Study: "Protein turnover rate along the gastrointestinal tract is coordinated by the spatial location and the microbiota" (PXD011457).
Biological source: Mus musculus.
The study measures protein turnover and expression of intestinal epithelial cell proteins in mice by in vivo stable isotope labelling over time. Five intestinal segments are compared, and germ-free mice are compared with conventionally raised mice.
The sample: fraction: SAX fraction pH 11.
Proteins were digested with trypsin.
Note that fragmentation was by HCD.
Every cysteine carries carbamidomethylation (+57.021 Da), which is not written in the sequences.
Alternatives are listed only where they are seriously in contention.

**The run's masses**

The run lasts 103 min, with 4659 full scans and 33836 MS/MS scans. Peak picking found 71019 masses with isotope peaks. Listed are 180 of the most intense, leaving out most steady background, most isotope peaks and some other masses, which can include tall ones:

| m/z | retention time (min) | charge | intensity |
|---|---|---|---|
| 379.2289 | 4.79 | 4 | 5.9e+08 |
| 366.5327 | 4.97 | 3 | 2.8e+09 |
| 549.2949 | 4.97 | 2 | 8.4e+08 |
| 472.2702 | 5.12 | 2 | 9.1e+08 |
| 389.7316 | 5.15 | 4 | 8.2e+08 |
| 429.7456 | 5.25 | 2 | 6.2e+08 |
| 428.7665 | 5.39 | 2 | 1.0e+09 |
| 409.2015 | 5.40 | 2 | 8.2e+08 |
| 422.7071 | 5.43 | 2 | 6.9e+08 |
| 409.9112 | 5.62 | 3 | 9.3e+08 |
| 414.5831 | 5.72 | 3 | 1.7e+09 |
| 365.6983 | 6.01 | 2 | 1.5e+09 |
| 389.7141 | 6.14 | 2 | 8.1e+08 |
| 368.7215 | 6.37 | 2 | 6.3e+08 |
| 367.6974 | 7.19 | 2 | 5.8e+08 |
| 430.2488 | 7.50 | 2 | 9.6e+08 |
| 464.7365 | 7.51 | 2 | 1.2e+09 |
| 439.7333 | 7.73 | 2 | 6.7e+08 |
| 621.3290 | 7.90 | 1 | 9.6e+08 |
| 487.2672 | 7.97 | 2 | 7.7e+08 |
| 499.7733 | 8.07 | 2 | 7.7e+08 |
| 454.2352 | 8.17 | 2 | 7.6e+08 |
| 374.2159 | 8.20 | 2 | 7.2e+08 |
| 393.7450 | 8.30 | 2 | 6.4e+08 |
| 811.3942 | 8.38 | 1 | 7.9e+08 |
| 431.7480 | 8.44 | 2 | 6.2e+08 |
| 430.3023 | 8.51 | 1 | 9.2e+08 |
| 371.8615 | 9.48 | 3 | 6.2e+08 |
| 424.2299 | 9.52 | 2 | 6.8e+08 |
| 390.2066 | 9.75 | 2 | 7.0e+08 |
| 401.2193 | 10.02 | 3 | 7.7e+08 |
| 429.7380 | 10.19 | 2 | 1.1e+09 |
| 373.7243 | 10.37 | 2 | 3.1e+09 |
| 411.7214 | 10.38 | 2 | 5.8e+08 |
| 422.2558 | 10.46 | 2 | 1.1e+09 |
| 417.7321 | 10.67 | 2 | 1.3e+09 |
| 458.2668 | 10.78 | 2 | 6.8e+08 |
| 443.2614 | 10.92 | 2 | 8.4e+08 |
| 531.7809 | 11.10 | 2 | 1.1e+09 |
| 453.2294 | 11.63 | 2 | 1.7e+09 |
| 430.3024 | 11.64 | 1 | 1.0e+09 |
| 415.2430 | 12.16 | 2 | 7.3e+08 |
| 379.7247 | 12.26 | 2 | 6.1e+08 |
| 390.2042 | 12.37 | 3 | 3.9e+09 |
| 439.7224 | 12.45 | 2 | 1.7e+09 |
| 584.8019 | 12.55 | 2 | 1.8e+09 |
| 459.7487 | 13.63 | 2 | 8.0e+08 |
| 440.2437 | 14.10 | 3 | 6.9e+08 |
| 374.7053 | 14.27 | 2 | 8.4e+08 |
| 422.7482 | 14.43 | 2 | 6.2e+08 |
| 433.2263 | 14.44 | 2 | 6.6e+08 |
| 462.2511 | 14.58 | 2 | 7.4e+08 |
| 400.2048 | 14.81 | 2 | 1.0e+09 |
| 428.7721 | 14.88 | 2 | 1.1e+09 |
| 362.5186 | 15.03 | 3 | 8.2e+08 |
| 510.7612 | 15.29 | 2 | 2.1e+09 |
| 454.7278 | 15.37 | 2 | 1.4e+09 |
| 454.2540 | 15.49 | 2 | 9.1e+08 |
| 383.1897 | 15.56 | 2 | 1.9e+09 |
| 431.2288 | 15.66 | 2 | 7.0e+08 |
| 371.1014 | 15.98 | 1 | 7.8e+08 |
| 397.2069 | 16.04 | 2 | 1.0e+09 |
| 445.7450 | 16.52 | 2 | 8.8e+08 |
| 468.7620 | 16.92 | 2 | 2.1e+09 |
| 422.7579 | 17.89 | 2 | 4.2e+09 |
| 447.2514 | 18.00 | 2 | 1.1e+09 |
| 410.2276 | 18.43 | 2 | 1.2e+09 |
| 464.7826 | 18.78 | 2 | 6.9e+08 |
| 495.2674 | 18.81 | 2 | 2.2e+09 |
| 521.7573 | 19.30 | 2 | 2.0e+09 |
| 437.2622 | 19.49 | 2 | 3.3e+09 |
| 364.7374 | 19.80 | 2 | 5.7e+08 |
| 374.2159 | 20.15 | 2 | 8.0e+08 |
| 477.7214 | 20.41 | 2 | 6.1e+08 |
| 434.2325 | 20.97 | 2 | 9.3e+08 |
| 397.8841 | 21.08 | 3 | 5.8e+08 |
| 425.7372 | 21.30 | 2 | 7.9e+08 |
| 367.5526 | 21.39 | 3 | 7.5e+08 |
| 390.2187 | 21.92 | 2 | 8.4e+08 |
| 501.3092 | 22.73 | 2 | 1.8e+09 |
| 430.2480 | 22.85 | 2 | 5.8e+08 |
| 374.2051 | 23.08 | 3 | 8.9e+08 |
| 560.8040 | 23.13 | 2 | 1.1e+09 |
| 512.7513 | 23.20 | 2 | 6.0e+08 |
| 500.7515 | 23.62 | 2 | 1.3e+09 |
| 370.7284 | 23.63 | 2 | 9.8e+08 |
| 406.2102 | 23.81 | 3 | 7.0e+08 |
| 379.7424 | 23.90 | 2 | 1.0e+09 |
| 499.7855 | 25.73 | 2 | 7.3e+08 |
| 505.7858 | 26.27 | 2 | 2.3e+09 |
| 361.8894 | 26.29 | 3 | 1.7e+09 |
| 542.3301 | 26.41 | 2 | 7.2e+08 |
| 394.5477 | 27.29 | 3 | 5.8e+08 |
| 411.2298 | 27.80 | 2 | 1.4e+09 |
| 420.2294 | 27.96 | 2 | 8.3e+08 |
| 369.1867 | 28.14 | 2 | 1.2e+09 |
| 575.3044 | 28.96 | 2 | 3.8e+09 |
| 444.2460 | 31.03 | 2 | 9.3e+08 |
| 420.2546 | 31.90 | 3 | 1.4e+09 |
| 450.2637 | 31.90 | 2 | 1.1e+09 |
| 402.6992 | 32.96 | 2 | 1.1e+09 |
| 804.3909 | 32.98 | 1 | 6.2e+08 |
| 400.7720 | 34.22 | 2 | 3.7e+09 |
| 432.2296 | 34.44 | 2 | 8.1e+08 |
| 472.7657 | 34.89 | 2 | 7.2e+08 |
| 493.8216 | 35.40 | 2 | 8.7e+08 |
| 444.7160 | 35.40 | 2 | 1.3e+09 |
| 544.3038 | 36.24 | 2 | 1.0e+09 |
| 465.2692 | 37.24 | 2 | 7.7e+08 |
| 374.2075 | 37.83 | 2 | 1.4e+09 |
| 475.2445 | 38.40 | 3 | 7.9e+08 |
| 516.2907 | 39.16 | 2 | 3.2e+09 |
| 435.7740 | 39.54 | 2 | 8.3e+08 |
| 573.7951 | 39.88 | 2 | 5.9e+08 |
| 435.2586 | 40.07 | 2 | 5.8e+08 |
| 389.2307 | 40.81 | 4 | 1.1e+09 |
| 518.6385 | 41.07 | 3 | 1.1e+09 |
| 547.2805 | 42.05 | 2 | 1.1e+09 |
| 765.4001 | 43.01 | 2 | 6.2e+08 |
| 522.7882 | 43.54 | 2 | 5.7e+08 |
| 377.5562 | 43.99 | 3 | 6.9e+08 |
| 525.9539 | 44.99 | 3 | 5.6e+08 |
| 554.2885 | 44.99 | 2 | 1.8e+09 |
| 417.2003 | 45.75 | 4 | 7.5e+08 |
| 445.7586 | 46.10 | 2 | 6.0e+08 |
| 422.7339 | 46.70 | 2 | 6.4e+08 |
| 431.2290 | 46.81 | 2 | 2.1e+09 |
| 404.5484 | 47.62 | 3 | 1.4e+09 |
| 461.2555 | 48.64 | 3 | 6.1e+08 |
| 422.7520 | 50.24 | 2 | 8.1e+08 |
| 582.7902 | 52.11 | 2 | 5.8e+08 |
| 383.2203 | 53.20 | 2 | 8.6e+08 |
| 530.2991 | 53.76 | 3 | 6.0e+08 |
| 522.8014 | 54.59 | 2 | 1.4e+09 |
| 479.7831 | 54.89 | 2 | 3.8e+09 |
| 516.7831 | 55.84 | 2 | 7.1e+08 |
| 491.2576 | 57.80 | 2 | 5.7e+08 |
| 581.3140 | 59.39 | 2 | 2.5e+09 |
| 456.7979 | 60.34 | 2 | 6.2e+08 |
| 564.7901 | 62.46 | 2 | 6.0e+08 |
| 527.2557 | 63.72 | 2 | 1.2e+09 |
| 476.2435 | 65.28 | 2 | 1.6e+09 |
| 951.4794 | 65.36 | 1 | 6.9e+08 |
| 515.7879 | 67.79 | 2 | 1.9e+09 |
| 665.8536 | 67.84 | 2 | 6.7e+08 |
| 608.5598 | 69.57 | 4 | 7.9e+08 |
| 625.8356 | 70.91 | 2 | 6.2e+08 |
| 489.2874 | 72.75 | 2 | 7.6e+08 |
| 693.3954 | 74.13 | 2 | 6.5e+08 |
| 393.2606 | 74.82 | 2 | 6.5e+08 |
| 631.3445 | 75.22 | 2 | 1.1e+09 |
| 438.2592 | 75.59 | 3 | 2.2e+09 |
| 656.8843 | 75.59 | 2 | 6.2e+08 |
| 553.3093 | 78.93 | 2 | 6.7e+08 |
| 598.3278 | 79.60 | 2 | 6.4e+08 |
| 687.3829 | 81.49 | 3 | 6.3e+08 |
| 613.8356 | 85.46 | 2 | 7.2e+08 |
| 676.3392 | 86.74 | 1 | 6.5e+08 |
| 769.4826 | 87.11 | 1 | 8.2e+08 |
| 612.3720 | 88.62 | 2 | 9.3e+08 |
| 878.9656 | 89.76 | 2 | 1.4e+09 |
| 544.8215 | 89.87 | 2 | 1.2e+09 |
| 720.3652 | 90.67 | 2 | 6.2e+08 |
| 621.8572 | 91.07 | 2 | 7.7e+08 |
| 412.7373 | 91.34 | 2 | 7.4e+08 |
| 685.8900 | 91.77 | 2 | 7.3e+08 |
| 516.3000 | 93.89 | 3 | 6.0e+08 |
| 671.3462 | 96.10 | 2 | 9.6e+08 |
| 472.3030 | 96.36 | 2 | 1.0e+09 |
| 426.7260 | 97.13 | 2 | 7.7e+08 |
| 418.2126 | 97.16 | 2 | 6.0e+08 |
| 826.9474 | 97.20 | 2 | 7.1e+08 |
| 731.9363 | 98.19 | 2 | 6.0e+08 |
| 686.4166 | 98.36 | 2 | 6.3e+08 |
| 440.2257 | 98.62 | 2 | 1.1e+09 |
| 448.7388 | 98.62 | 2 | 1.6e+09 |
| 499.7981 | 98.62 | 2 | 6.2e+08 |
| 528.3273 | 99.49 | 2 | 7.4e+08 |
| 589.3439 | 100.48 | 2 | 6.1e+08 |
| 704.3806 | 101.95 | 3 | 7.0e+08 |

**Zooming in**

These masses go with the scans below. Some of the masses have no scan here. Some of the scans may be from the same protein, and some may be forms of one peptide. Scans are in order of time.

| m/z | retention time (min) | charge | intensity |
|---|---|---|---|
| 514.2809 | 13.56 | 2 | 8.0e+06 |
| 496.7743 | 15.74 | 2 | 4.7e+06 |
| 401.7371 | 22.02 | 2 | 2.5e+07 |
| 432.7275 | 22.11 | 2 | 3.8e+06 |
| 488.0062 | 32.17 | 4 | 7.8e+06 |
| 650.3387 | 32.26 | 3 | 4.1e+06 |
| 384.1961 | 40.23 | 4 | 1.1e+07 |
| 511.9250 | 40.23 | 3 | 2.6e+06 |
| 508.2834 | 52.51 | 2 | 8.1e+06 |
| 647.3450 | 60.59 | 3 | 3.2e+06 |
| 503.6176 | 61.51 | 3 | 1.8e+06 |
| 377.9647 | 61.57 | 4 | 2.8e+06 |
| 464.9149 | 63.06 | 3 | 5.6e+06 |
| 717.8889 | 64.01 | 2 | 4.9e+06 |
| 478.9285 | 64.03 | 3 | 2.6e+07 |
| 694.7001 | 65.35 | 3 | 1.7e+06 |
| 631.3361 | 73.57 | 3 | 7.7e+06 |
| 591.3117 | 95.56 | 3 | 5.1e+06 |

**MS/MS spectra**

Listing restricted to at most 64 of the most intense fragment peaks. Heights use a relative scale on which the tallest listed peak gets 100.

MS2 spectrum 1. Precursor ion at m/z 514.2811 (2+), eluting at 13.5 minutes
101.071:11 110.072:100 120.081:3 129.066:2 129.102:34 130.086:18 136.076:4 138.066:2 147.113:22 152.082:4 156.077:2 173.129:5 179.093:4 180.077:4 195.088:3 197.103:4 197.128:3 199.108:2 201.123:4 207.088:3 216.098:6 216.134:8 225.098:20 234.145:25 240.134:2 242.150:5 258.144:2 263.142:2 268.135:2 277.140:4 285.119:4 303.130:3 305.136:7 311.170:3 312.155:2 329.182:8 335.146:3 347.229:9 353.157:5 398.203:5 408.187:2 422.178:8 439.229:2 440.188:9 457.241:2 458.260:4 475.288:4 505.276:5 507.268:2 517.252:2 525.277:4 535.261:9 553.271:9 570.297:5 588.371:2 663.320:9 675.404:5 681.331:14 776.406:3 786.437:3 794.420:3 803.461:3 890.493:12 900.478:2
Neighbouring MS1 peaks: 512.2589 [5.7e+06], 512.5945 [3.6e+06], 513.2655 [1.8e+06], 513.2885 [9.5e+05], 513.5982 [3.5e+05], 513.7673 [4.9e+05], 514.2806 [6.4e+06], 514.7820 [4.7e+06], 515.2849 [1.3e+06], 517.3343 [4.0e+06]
Marked peaks:
y1 +K: 147.113
y2 +S: 234.145
y3 +L: 347.229
y4 +Q: 475.288
y5 +L: 588.371
y6 +S: 675.404
y7 +Q: 803.461
y8 +S: 890.493
b2 +HS: 225.098
b3 +Q: 353.157
b4 +S: 440.188
b5 +L: 553.271
b5++: 277.140
b6 +Q: 681.331
b7 +L: 794.420
y1-H2O: 129.102
y1-NH3: 130.086
y2-H2O: 216.134
y4-NH3: 458.260
y7-NH3: 786.437
b2-H2O: 207.088
b3-H2O: 335.146
b4-H2O: 422.178
b5-H2O: 535.261
b5-H2O++: 268.135
b6-H2O: 663.320
b7-H2O: 776.406
a2: 197.103
a5: 525.277
precursor-H2O++: 505.276
int SL-CO: 173.129
int SL: 201.123
int SQ: 216.098
int LQ: 242.150
int SQS-H2O: 285.119
int SQS: 303.130
int QSL-H2O: 311.170
int QSL: 329.182
int QSLQ: 457.241
imm. Q: 101.071
imm. H: 110.072
Putative peptide: HSQSLQLSK 99%

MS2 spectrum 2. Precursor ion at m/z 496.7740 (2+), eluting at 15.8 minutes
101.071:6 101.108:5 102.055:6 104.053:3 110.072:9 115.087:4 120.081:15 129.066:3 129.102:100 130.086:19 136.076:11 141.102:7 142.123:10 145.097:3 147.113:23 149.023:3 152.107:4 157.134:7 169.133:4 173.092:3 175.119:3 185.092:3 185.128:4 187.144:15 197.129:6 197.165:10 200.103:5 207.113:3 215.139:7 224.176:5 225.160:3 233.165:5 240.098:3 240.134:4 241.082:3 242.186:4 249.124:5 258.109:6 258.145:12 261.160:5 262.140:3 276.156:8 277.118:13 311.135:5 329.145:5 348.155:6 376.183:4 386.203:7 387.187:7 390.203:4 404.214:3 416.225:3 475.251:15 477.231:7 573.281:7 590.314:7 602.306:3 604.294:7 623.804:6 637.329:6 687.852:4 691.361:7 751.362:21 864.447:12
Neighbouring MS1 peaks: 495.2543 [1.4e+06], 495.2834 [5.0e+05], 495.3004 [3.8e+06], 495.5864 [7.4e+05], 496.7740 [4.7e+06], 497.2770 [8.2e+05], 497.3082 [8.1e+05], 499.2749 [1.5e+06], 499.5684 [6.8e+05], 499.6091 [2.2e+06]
Marked peaks:
y1 +K: 147.113
y2 +E: 276.156
y3 +Q: 404.214
y4 +A: 475.251
y5 +E: 604.294
y6 +F: 751.362
y6++: 376.183
y7 +L: 864.447
b2 +KL: 242.186
y1-H2O: 129.102
y1-NH3: 130.086
y2-H2O: 258.145
y3-H2O: 386.203
y3-NH3: 387.187
b2-H2O: 224.176
b2-NH3: 225.160
a1: 101.108
int EAQ-H2O: 311.135
int EAQ: 329.145
int FEA: 348.155
int LFE: 390.203
imm. Q: 101.071
imm. E: 102.055
imm. F: 120.081
Putative peptide: KLFEAQEK 99%

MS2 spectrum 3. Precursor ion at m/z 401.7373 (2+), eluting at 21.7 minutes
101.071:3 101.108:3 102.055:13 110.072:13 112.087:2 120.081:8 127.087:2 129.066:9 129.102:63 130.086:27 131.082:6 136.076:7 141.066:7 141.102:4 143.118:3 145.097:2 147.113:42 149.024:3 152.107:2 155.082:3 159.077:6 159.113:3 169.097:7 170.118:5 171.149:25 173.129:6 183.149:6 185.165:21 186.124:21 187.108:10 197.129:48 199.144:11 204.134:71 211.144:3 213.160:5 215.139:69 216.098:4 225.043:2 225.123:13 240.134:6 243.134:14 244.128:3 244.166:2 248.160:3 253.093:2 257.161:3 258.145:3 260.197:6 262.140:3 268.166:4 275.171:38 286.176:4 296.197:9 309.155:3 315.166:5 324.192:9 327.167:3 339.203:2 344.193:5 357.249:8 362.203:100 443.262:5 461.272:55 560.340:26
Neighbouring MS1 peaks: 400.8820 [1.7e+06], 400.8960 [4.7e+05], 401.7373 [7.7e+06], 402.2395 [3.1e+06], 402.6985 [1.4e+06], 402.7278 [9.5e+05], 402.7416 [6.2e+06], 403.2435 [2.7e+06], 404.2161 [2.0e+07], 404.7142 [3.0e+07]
Marked peaks:
y1 +K: 147.113
y2 +G: 204.134
y3 +A: 275.171
y4 +S: 362.203
y5 +V: 461.272
y6 +V: 560.340
b2 +EL: 243.134
y1-H2O: 129.102
y1-NH3: 130.086
y2-H2O: 186.124
y2-NH3: 187.108
y3-H2O: 257.161
y3-NH3: 258.145
y4-H2O: 344.193
y5-H2O: 443.262
b2-H2O: 225.123
b3-H2O: 324.192
a1: 102.055
a2: 215.139
int AG-CO: 101.071
int AG: 129.066
int SA-CO: 131.082
int SA-H2O: 141.066
int SA: 159.077
int VV-CO: 171.149
int LV-CO: 185.165
int VV: 199.144
int LV: 213.160
int SAG: 216.098
int VVS-H2O: 268.166
int VVS: 286.176
int VSAG: 315.166
imm. K: 101.108
Putative peptide: ELVVSAGK 99%

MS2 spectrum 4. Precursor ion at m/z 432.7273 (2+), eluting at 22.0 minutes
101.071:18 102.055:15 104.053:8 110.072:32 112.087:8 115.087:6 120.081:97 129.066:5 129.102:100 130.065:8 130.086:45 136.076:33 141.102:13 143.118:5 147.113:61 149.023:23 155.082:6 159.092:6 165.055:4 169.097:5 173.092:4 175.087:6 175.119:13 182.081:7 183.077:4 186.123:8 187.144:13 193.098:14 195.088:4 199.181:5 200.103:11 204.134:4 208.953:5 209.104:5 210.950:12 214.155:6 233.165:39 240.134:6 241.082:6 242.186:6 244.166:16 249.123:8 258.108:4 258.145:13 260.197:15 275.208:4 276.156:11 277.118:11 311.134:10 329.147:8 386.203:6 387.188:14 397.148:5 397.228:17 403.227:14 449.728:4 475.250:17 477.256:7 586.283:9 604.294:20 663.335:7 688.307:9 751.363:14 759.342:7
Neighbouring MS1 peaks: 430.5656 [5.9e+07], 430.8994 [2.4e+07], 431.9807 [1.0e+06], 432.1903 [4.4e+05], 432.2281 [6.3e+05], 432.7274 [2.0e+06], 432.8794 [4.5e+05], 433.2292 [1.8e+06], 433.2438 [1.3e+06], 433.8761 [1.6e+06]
Compared with scan 2, the neutral mass is about 128.09 Da lighter. Recurring here: scan 2's y1, y2, y4, y5 and y6.
Marked peaks:
y1 +K: 147.113
y2 +E: 276.156
y4 +AQ: 475.250
y5 +E: 604.294
y6 +F: 751.363
y1-H2O: 129.102
y1-NH3: 130.086
y2-H2O: 258.145
y3-H2O: 386.203
y3-NH3: 387.188
y5-H2O: 586.283
a2: 233.165
int EAQ-H2O: 311.134
int EAQ: 329.147
imm. Q: 101.071
imm. E: 102.055
imm. F: 120.081
Putative peptide: LFEAQEK 99%

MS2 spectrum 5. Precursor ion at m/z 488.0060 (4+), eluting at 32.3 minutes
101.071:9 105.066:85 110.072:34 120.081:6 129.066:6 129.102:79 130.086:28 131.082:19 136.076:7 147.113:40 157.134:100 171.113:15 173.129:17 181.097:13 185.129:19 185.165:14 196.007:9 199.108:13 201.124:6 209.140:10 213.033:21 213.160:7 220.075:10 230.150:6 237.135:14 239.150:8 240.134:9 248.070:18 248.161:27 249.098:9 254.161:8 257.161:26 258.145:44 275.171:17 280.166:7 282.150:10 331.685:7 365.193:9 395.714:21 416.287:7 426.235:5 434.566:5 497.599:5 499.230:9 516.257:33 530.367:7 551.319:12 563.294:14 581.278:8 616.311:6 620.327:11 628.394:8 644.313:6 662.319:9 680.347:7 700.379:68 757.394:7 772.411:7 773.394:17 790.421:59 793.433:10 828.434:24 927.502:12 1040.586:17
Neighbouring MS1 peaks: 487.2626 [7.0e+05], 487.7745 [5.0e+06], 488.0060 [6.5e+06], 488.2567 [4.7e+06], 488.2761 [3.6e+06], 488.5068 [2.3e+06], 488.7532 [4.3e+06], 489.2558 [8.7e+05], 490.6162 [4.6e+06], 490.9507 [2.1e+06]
Marked peaks:
y1 +K: 147.113
y2 +T: 248.161
y6: 757.394
y7 +A: 828.434
y8 +V: 927.502
y9 +L: 1040.586
b2 +SC: 248.070
y1-H2O: 129.102
y1-NH3: 130.086
y2-H2O: 230.150
a2: 220.075
int VQH: 365.193
int PTVQ: 426.235
int PTVQH: 563.294
imm. Q: 101.071
imm. H: 110.072
Putative peptide: SCPTVQHVLVAHRTDTK 99%

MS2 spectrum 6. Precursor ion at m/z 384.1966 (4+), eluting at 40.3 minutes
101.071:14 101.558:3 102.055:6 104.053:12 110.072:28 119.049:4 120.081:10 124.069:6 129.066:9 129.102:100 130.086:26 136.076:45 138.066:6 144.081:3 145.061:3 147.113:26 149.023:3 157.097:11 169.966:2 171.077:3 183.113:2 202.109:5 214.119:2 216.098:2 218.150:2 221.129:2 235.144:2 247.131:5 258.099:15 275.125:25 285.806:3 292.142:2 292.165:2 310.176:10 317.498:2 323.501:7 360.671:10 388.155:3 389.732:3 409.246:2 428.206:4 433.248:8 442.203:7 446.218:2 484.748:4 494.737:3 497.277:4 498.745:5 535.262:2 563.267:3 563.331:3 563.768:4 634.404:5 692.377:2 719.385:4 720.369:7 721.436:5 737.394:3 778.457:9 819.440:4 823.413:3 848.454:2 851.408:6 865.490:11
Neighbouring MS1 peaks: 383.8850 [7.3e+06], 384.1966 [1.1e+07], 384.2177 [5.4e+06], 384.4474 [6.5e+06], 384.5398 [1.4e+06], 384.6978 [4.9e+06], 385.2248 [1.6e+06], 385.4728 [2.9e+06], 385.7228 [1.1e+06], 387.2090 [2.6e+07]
Marked peaks:
y1 +K: 147.113
y2 +Y: 310.176
y3 +V: 409.246
b2 +HH: 275.125
b2++: 138.066
b6++: 360.671
b7++ +Y: 442.203
b8++ +I: 498.745
b9++ +E: 563.267
y1-H2O: 129.102
y1-NH3: 130.086
y2-H2O: 292.165
b3-H2O: 388.155
a2: 247.131
int MGTR: 446.218
imm. E: 102.055
imm. M: 104.053
imm. H: 110.072
imm. Y: 136.076
b9++ 13C: 563.768
Putative peptide: HHMGTRYIEVYK 99%
Probably co-isolated: GVGASGSFRLAK, 3+, precursor 383.88. Ions: b2 157.097, b3 214.119, y2 218.150, y5 634.404, y6 721.436, y7 778.457, y8 865.490

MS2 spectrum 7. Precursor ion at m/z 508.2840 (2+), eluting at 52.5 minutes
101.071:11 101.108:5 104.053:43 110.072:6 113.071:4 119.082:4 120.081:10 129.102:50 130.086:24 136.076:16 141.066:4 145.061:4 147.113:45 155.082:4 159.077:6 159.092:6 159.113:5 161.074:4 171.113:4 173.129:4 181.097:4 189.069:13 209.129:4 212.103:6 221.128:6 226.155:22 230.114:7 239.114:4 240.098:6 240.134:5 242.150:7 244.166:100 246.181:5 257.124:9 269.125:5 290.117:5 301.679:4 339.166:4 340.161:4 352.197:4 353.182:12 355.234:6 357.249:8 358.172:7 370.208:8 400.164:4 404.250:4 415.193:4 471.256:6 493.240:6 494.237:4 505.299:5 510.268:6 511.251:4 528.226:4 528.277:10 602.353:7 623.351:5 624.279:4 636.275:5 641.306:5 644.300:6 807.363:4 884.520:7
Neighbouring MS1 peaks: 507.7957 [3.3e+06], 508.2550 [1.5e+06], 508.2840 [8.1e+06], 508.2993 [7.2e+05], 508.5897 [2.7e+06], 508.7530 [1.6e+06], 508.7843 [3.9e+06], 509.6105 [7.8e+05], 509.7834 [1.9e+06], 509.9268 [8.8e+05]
Marked peaks:
y1 +K: 147.113
y2 +P: 244.166
y3 +I: 357.249
y8: 884.520
b2 +MG: 189.069
b3 +T: 290.117
y1-H2O: 129.102
y1-NH3: 130.086
y2-H2O: 226.155
b4-H2O: 400.164
b5-H2O: 528.226
b6-H2O: 641.306
a2: 161.074
int GT-H2O: 141.066
int GT: 159.077
int TQ-H2O: 212.103
int TQ: 230.114
int QL: 242.150
int QQ: 257.124
int TQQ-H2O: 340.161
int QLI: 355.234
int TQQ: 358.172
int QQL: 370.208
int GTQQ: 415.193
int TQQL: 471.256
imm. Q: 101.071
imm. K: 101.108
imm. M: 104.053
Putative peptide: MGTQQLIPK 99%

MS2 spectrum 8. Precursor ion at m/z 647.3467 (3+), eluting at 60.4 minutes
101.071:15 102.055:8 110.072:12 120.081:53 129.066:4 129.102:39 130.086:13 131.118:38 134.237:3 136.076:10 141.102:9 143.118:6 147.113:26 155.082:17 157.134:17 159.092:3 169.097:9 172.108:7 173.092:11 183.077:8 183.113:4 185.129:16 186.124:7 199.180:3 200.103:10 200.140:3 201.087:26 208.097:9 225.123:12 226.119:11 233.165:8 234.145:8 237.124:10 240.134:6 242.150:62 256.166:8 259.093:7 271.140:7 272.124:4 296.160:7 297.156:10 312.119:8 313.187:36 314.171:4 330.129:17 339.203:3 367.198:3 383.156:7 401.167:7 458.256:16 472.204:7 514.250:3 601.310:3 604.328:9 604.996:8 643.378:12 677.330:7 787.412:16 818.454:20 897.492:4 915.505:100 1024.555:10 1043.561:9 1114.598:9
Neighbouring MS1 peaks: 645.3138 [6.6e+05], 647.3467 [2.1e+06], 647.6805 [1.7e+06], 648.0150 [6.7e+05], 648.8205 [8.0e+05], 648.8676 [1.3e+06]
Marked peaks:
y1 +K: 147.113
y7: 818.454
y8 +P: 915.505
y8++: 458.256
y9 +Q: 1043.561
y10 +A: 1114.598
b2 +LQ: 242.150
b3 +A: 313.187
y1-H2O: 129.102
y1-NH3: 130.086
y2-H2O: 200.140
y8-H2O: 897.492
b2-NH3: 225.123
b3-NH3: 296.160
int ALA: 256.166
int AAQ: 271.140
int EAA: 272.124
int AQP: 297.156
int AEE-H2O: 312.119
int LAE: 314.171
int AEE: 330.129
int AEEA: 401.167
int PPSRY: 601.310
imm. Q: 101.071
imm. E: 102.055
imm. Y: 136.076
Putative peptide: LQALAEEAAQPPSRYPAK 90%

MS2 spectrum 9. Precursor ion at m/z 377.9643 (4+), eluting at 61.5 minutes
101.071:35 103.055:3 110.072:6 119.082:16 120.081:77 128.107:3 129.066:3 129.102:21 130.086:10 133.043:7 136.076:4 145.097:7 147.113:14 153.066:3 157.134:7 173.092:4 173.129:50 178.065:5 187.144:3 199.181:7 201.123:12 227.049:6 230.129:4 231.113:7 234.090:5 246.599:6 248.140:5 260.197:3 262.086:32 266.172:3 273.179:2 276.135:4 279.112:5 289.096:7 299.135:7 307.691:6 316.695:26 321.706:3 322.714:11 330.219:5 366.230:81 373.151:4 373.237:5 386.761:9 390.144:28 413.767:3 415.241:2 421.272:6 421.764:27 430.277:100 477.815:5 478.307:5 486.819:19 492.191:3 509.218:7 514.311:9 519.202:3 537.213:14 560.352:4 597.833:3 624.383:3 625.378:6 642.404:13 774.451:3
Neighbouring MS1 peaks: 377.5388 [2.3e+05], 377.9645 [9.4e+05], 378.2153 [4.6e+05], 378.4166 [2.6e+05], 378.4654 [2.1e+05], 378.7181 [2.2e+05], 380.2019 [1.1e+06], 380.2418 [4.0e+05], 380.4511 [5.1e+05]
Marked peaks:
y1 +K: 147.113
y5++: 330.219
y6++ +I: 386.761
y7++ +S: 430.277
y8++ +L: 486.819
y9++ +F: 560.352
y10++ +Q: 624.383
b2 +TC: 262.086
b3 +Q: 390.144
b4 +F: 537.213
y1-H2O: 129.102
y1-NH3: 130.086
y5-NH3: 642.404
y5-NH3++: 321.706
y7-H2O++: 421.272
y7-NH3++: 421.764
y8-H2O++: 477.815
y8-NH3++: 478.307
b4-H2O: 519.202
a2: 234.090
a4: 509.218
int LS-CO: 173.129
int LS: 201.123
int QF-CO: 248.140
int QF: 276.135
int CQ: 289.096
imm. Q: 101.071
imm. F: 120.081
imm. C(cam): 133.043
Putative peptide: TCQFLSITRRVK 99%

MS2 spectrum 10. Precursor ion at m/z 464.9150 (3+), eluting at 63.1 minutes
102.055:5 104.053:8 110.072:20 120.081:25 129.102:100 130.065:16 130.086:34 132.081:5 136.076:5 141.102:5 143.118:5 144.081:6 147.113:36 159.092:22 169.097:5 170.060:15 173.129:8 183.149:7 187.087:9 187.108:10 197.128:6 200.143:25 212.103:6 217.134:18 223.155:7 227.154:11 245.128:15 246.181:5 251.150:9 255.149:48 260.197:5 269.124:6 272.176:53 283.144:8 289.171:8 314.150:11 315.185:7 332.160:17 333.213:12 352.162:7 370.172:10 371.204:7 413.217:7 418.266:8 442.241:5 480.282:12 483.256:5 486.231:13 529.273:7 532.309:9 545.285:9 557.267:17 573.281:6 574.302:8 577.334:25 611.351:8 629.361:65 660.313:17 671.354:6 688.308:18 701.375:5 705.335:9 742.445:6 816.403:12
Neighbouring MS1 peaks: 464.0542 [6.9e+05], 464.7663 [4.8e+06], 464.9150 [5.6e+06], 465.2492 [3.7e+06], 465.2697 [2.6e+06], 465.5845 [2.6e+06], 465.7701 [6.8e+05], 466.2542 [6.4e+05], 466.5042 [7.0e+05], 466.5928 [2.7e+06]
Marked peaks:
y1 +K: 147.113
y2 +V: 246.181
y3 +S: 333.213
y4 +F: 480.282
y5 +P: 577.334
y5++: 289.171
b3 +DVR: 371.204
b4 +D: 486.231
b5 +A: 557.267
b6 +M: 688.308
b7 +K: 816.403
y1-H2O: 129.102
y1-NH3: 130.086
a2: 187.108
a5: 529.273
a6: 660.313
int PFS-H2O: 314.150
int PFS: 332.160
int VRDA: 442.241
imm. M: 104.053
imm. F: 120.081
Putative peptide: DVRDAMKPFSVK 99%

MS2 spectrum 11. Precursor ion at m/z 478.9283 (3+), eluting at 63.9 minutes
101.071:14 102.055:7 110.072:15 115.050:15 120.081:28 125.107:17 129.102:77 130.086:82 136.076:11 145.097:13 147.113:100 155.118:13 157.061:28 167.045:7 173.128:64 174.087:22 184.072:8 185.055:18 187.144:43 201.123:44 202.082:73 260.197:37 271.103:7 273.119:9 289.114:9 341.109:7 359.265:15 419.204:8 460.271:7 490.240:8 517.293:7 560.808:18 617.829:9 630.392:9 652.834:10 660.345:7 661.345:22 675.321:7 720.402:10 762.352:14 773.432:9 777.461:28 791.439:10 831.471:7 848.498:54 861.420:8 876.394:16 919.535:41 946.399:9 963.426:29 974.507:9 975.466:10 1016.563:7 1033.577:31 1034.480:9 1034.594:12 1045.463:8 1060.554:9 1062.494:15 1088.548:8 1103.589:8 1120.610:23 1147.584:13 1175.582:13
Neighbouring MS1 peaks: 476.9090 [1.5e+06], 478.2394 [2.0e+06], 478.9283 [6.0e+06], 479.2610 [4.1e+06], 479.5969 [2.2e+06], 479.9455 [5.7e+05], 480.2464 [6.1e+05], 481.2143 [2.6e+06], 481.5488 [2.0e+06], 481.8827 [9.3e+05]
Marked peaks:
y1 +K: 147.113
y2 +L: 260.197
y3 +V: 359.265
y5 +RD: 630.392
y6 +F: 777.461
y7 +A: 848.498
y8 +A: 919.535
y8++: 460.271
y9 +N: 1033.577
y9++: 517.293
y10 +S: 1120.610
y10++: 560.808
y11++ +N: 617.829
y12++ +S: 661.345
b2 +LS: 201.123
b11: 1175.582
y1-H2O: 129.102
y1-NH3: 130.086
y7-NH3: 831.471
y10-NH3: 1103.589
y12-NH3++: 652.834
a2: 173.128
a11: 1147.584
int SN-CO: 174.087
int SN-H2O: 184.072
int SN: 202.082
int SNS-H2O: 271.103
int SNA: 273.119
int SNS: 289.114
int FRD: 419.204
int AFRD: 490.240
imm. F: 120.081
Putative peptide: LSNSNAAFRDVLK 99%

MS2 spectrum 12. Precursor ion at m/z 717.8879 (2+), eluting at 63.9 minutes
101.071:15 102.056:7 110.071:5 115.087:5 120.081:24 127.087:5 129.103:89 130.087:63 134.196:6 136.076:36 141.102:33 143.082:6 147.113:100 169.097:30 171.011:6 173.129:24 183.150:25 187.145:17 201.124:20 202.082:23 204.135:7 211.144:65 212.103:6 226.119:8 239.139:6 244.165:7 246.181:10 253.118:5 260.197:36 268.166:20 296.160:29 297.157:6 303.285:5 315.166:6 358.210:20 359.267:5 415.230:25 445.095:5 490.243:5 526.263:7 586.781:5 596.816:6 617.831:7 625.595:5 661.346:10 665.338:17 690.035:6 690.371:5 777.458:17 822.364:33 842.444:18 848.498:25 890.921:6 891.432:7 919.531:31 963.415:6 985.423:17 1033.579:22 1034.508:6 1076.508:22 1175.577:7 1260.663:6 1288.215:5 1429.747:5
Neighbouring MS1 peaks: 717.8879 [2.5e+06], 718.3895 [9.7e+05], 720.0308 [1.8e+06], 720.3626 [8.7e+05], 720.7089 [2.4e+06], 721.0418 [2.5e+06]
Same neutral mass as scan 11, in a different charge state and at about the same time. Shared peaks include scan 11's y2, y3, y6, y7, y8, y9, y11++ and y12++.
Marked peaks:
y1 +K: 147.113
y2 +L: 260.197
y3 +V: 359.267
y6 +FRD: 777.458
y7 +A: 848.498
y8 +A: 919.531
y9 +N: 1033.579
y11++ +NS: 617.831
y12++ +S: 661.346
b2 +LS: 201.124
b3 +N: 315.166
b10: 1076.508
b11 +V: 1175.577
y1-H2O: 129.103
y1-NH3: 130.087
b3-H2O: 297.157
a2: 173.129
int AFRD: 490.243
imm. F: 120.081
Putative peptide: LSNSNAAFRDVLK 99%

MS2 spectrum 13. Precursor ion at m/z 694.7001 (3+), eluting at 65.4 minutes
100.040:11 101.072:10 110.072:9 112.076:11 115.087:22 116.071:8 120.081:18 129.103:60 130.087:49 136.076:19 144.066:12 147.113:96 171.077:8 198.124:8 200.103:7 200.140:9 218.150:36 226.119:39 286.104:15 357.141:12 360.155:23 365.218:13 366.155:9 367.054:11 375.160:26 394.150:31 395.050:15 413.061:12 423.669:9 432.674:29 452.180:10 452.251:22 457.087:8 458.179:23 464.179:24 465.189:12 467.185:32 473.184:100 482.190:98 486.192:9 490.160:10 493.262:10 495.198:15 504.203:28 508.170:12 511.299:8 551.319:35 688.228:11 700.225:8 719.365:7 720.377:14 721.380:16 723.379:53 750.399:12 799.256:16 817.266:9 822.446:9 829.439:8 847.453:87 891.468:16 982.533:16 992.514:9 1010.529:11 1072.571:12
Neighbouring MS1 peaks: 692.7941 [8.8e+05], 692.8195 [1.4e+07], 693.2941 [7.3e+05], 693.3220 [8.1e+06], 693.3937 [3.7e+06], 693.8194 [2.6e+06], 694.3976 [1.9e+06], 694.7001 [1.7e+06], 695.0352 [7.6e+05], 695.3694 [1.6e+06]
Marked peaks:
y1 +K: 147.113
y5: 493.262
y8 +GSL: 750.399
y9 +P: 847.453
y11 +PQ: 1072.571
b5: 511.299
b7 +PD: 723.379
b8 +V: 822.446
b10 +ST: 1010.529
y1-H2O: 129.103
y1-NH3: 130.087
y2-NH3++: 116.071
y9-H2O: 829.439
b9-H2O: 891.468
b10-H2O: 992.514
a10: 982.533
int SGPD: 357.141
int PLSGP: 452.251
imm. Q: 101.072
Putative peptide: RPLSGPDVSTPQPGSLTSGTK 90%

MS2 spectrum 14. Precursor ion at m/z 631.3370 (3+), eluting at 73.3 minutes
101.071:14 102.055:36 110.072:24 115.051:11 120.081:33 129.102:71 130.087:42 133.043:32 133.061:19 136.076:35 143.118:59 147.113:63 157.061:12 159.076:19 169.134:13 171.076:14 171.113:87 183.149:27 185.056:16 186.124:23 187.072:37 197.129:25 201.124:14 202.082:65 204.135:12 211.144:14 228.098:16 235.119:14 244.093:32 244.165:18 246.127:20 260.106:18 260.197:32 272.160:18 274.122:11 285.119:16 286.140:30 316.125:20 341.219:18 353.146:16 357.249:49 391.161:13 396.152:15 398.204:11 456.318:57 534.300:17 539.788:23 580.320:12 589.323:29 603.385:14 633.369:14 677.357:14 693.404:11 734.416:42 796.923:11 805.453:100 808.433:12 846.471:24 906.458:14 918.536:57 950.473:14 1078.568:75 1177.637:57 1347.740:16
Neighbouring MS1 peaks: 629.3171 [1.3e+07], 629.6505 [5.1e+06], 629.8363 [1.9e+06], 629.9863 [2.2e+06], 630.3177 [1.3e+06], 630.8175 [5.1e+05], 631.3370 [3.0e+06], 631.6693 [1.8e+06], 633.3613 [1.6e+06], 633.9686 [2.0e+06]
Marked peaks:
y1 +K: 147.113
y2 +G: 204.135
y5 +RSS: 534.300
y6 +V: 633.369
y7 +T: 734.416
y8 +A: 805.453
y9 +I: 918.536
y10 +C: 1078.568
y10++: 539.788
y11 +V: 1177.637
y11++: 589.323
y13 +GI: 1347.740
y16++ +GST: 796.923
b2 +IG: 171.113
y1-H2O: 129.102
y1-NH3: 130.087
y2-H2O: 186.124
y11-H2O++: 580.320
a2: 143.118
a3: 272.160
int TG: 159.076
int GE: 187.072
int TV: 201.124
int GEG: 244.093
int CI-CO: 246.127
int VC: 260.106
int CI: 274.122
imm. E: 102.055
imm. C(cam): 133.043
Putative peptide: IGEGSTGIVCIATVRSSGK 99%

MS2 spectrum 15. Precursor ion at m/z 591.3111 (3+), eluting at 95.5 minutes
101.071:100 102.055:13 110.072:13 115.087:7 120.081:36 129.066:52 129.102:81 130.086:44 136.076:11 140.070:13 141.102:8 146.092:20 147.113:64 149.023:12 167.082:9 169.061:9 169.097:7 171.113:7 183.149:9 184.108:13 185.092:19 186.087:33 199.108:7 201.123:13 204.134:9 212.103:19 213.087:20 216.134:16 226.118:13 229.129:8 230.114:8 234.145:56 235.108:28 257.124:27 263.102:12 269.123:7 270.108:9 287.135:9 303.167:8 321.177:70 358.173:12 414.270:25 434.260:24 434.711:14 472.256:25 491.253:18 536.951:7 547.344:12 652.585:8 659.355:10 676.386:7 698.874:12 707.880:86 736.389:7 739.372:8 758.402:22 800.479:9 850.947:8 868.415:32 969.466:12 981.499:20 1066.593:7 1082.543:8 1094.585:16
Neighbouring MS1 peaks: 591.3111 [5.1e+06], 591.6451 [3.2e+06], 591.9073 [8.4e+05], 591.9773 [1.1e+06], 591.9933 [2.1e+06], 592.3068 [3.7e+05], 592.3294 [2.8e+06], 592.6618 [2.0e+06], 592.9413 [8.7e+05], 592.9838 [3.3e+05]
Marked peaks:
y1 +K: 147.113
y2 +S: 234.145
y3 +S: 321.177
y4 +L: 434.260
y5 +I: 547.344
y6 +E: 676.386
y11++: 659.355
y12++ +P: 707.880
y13++ +T: 758.402
y15++ +GQ: 850.947
b2 +AG: 129.066
b3 +Q: 257.124
b4 +T: 358.173
y1-H2O: 129.102
y1-NH3: 130.086
y2-H2O: 216.134
y3-H2O: 303.167
y12-H2O++: 698.874
a2: 101.071
a3: 229.129
int TP-CO: 171.113
int GQ: 186.087
int TP: 199.108
int LS: 201.123
int QT-H2O: 212.103
int PQ: 226.118
int QT: 230.114
int GQT-H2O: 269.123
int GQT: 287.135
int PQERVE: 739.372
imm. E: 102.055
Putative peptide: AGQTPQERVEEILSSK 99%

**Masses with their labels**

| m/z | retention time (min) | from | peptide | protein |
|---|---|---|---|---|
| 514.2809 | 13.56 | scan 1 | HSQSLQLSK | Kiaa0319l |
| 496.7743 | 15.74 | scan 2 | KLFEAQEK | Cars1 |
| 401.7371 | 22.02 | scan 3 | ELVVSAGK | Kiaa0319l |
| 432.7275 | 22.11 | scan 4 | LFEAQEK | Cars1 |
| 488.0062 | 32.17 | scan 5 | SCPTVQHVLVAHRTDTK | Acss1 |
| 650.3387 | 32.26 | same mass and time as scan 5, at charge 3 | SCPTVQHVLVAHRTDTK | Acss1 |
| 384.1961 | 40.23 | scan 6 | HHMGTRYIEVYK | Esrp1 |
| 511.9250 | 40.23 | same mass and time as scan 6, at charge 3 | HHMGTRYIEVYK | Esrp1 |
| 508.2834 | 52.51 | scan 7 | MGTQQLIPK | Arhgef16 |
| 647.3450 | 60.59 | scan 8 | LQALAEEAAQPPSRYPAK | Arhgef16 |
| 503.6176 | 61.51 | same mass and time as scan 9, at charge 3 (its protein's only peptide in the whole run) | TCQFLSITRRVK | Rmnd1 (rests on one peptide) |
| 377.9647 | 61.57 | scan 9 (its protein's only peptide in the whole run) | TCQFLSITRRVK | Rmnd1 (rests on one peptide) |
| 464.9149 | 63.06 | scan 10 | DVRDAMKPFSVK | Cars1 |
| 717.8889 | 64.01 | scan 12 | LSNSNAAFRDVLK | Arhgef16 |
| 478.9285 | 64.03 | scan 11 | LSNSNAAFRDVLK | Arhgef16 |
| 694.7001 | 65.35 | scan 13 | RPLSGPDVSTPQPGSLTSGTK | Pak4 |
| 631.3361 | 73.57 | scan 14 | IGEGSTGIVCIATVRSSGK | Pak4 |
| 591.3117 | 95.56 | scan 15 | AGQTPQERVEEILSSK | Far1 |

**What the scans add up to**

- Scans 1 and 3: 2 peptides of Dyslexia-associated protein KIAA0319-like protein (Kiaa0319l, Q8K135). These scans cover residues 307-314 and 362-370 of its 1048 residues.
- Scans 2, 4 and 10: 3 peptides of Cysteine--tRNA ligase, cytoplasmic (Cars1, Q9ER72). These scans cover residues 211-222 and 809-816 of its 831 residues.
- Scans 7, 8, 11 and 12: 3 peptides of Rho guanine nucleotide exchange factor 16 (Arhgef16, Q3U5C8). These scans cover residues 85-93, 181-198 and 395-407 of its 713 residues.
- Scans 13 and 14: 2 peptides of Serine/threonine-protein kinase PAK 4 (Pak4, Q8BTW9). These scans cover residues 178-198 and 329-347 of its 593 residues.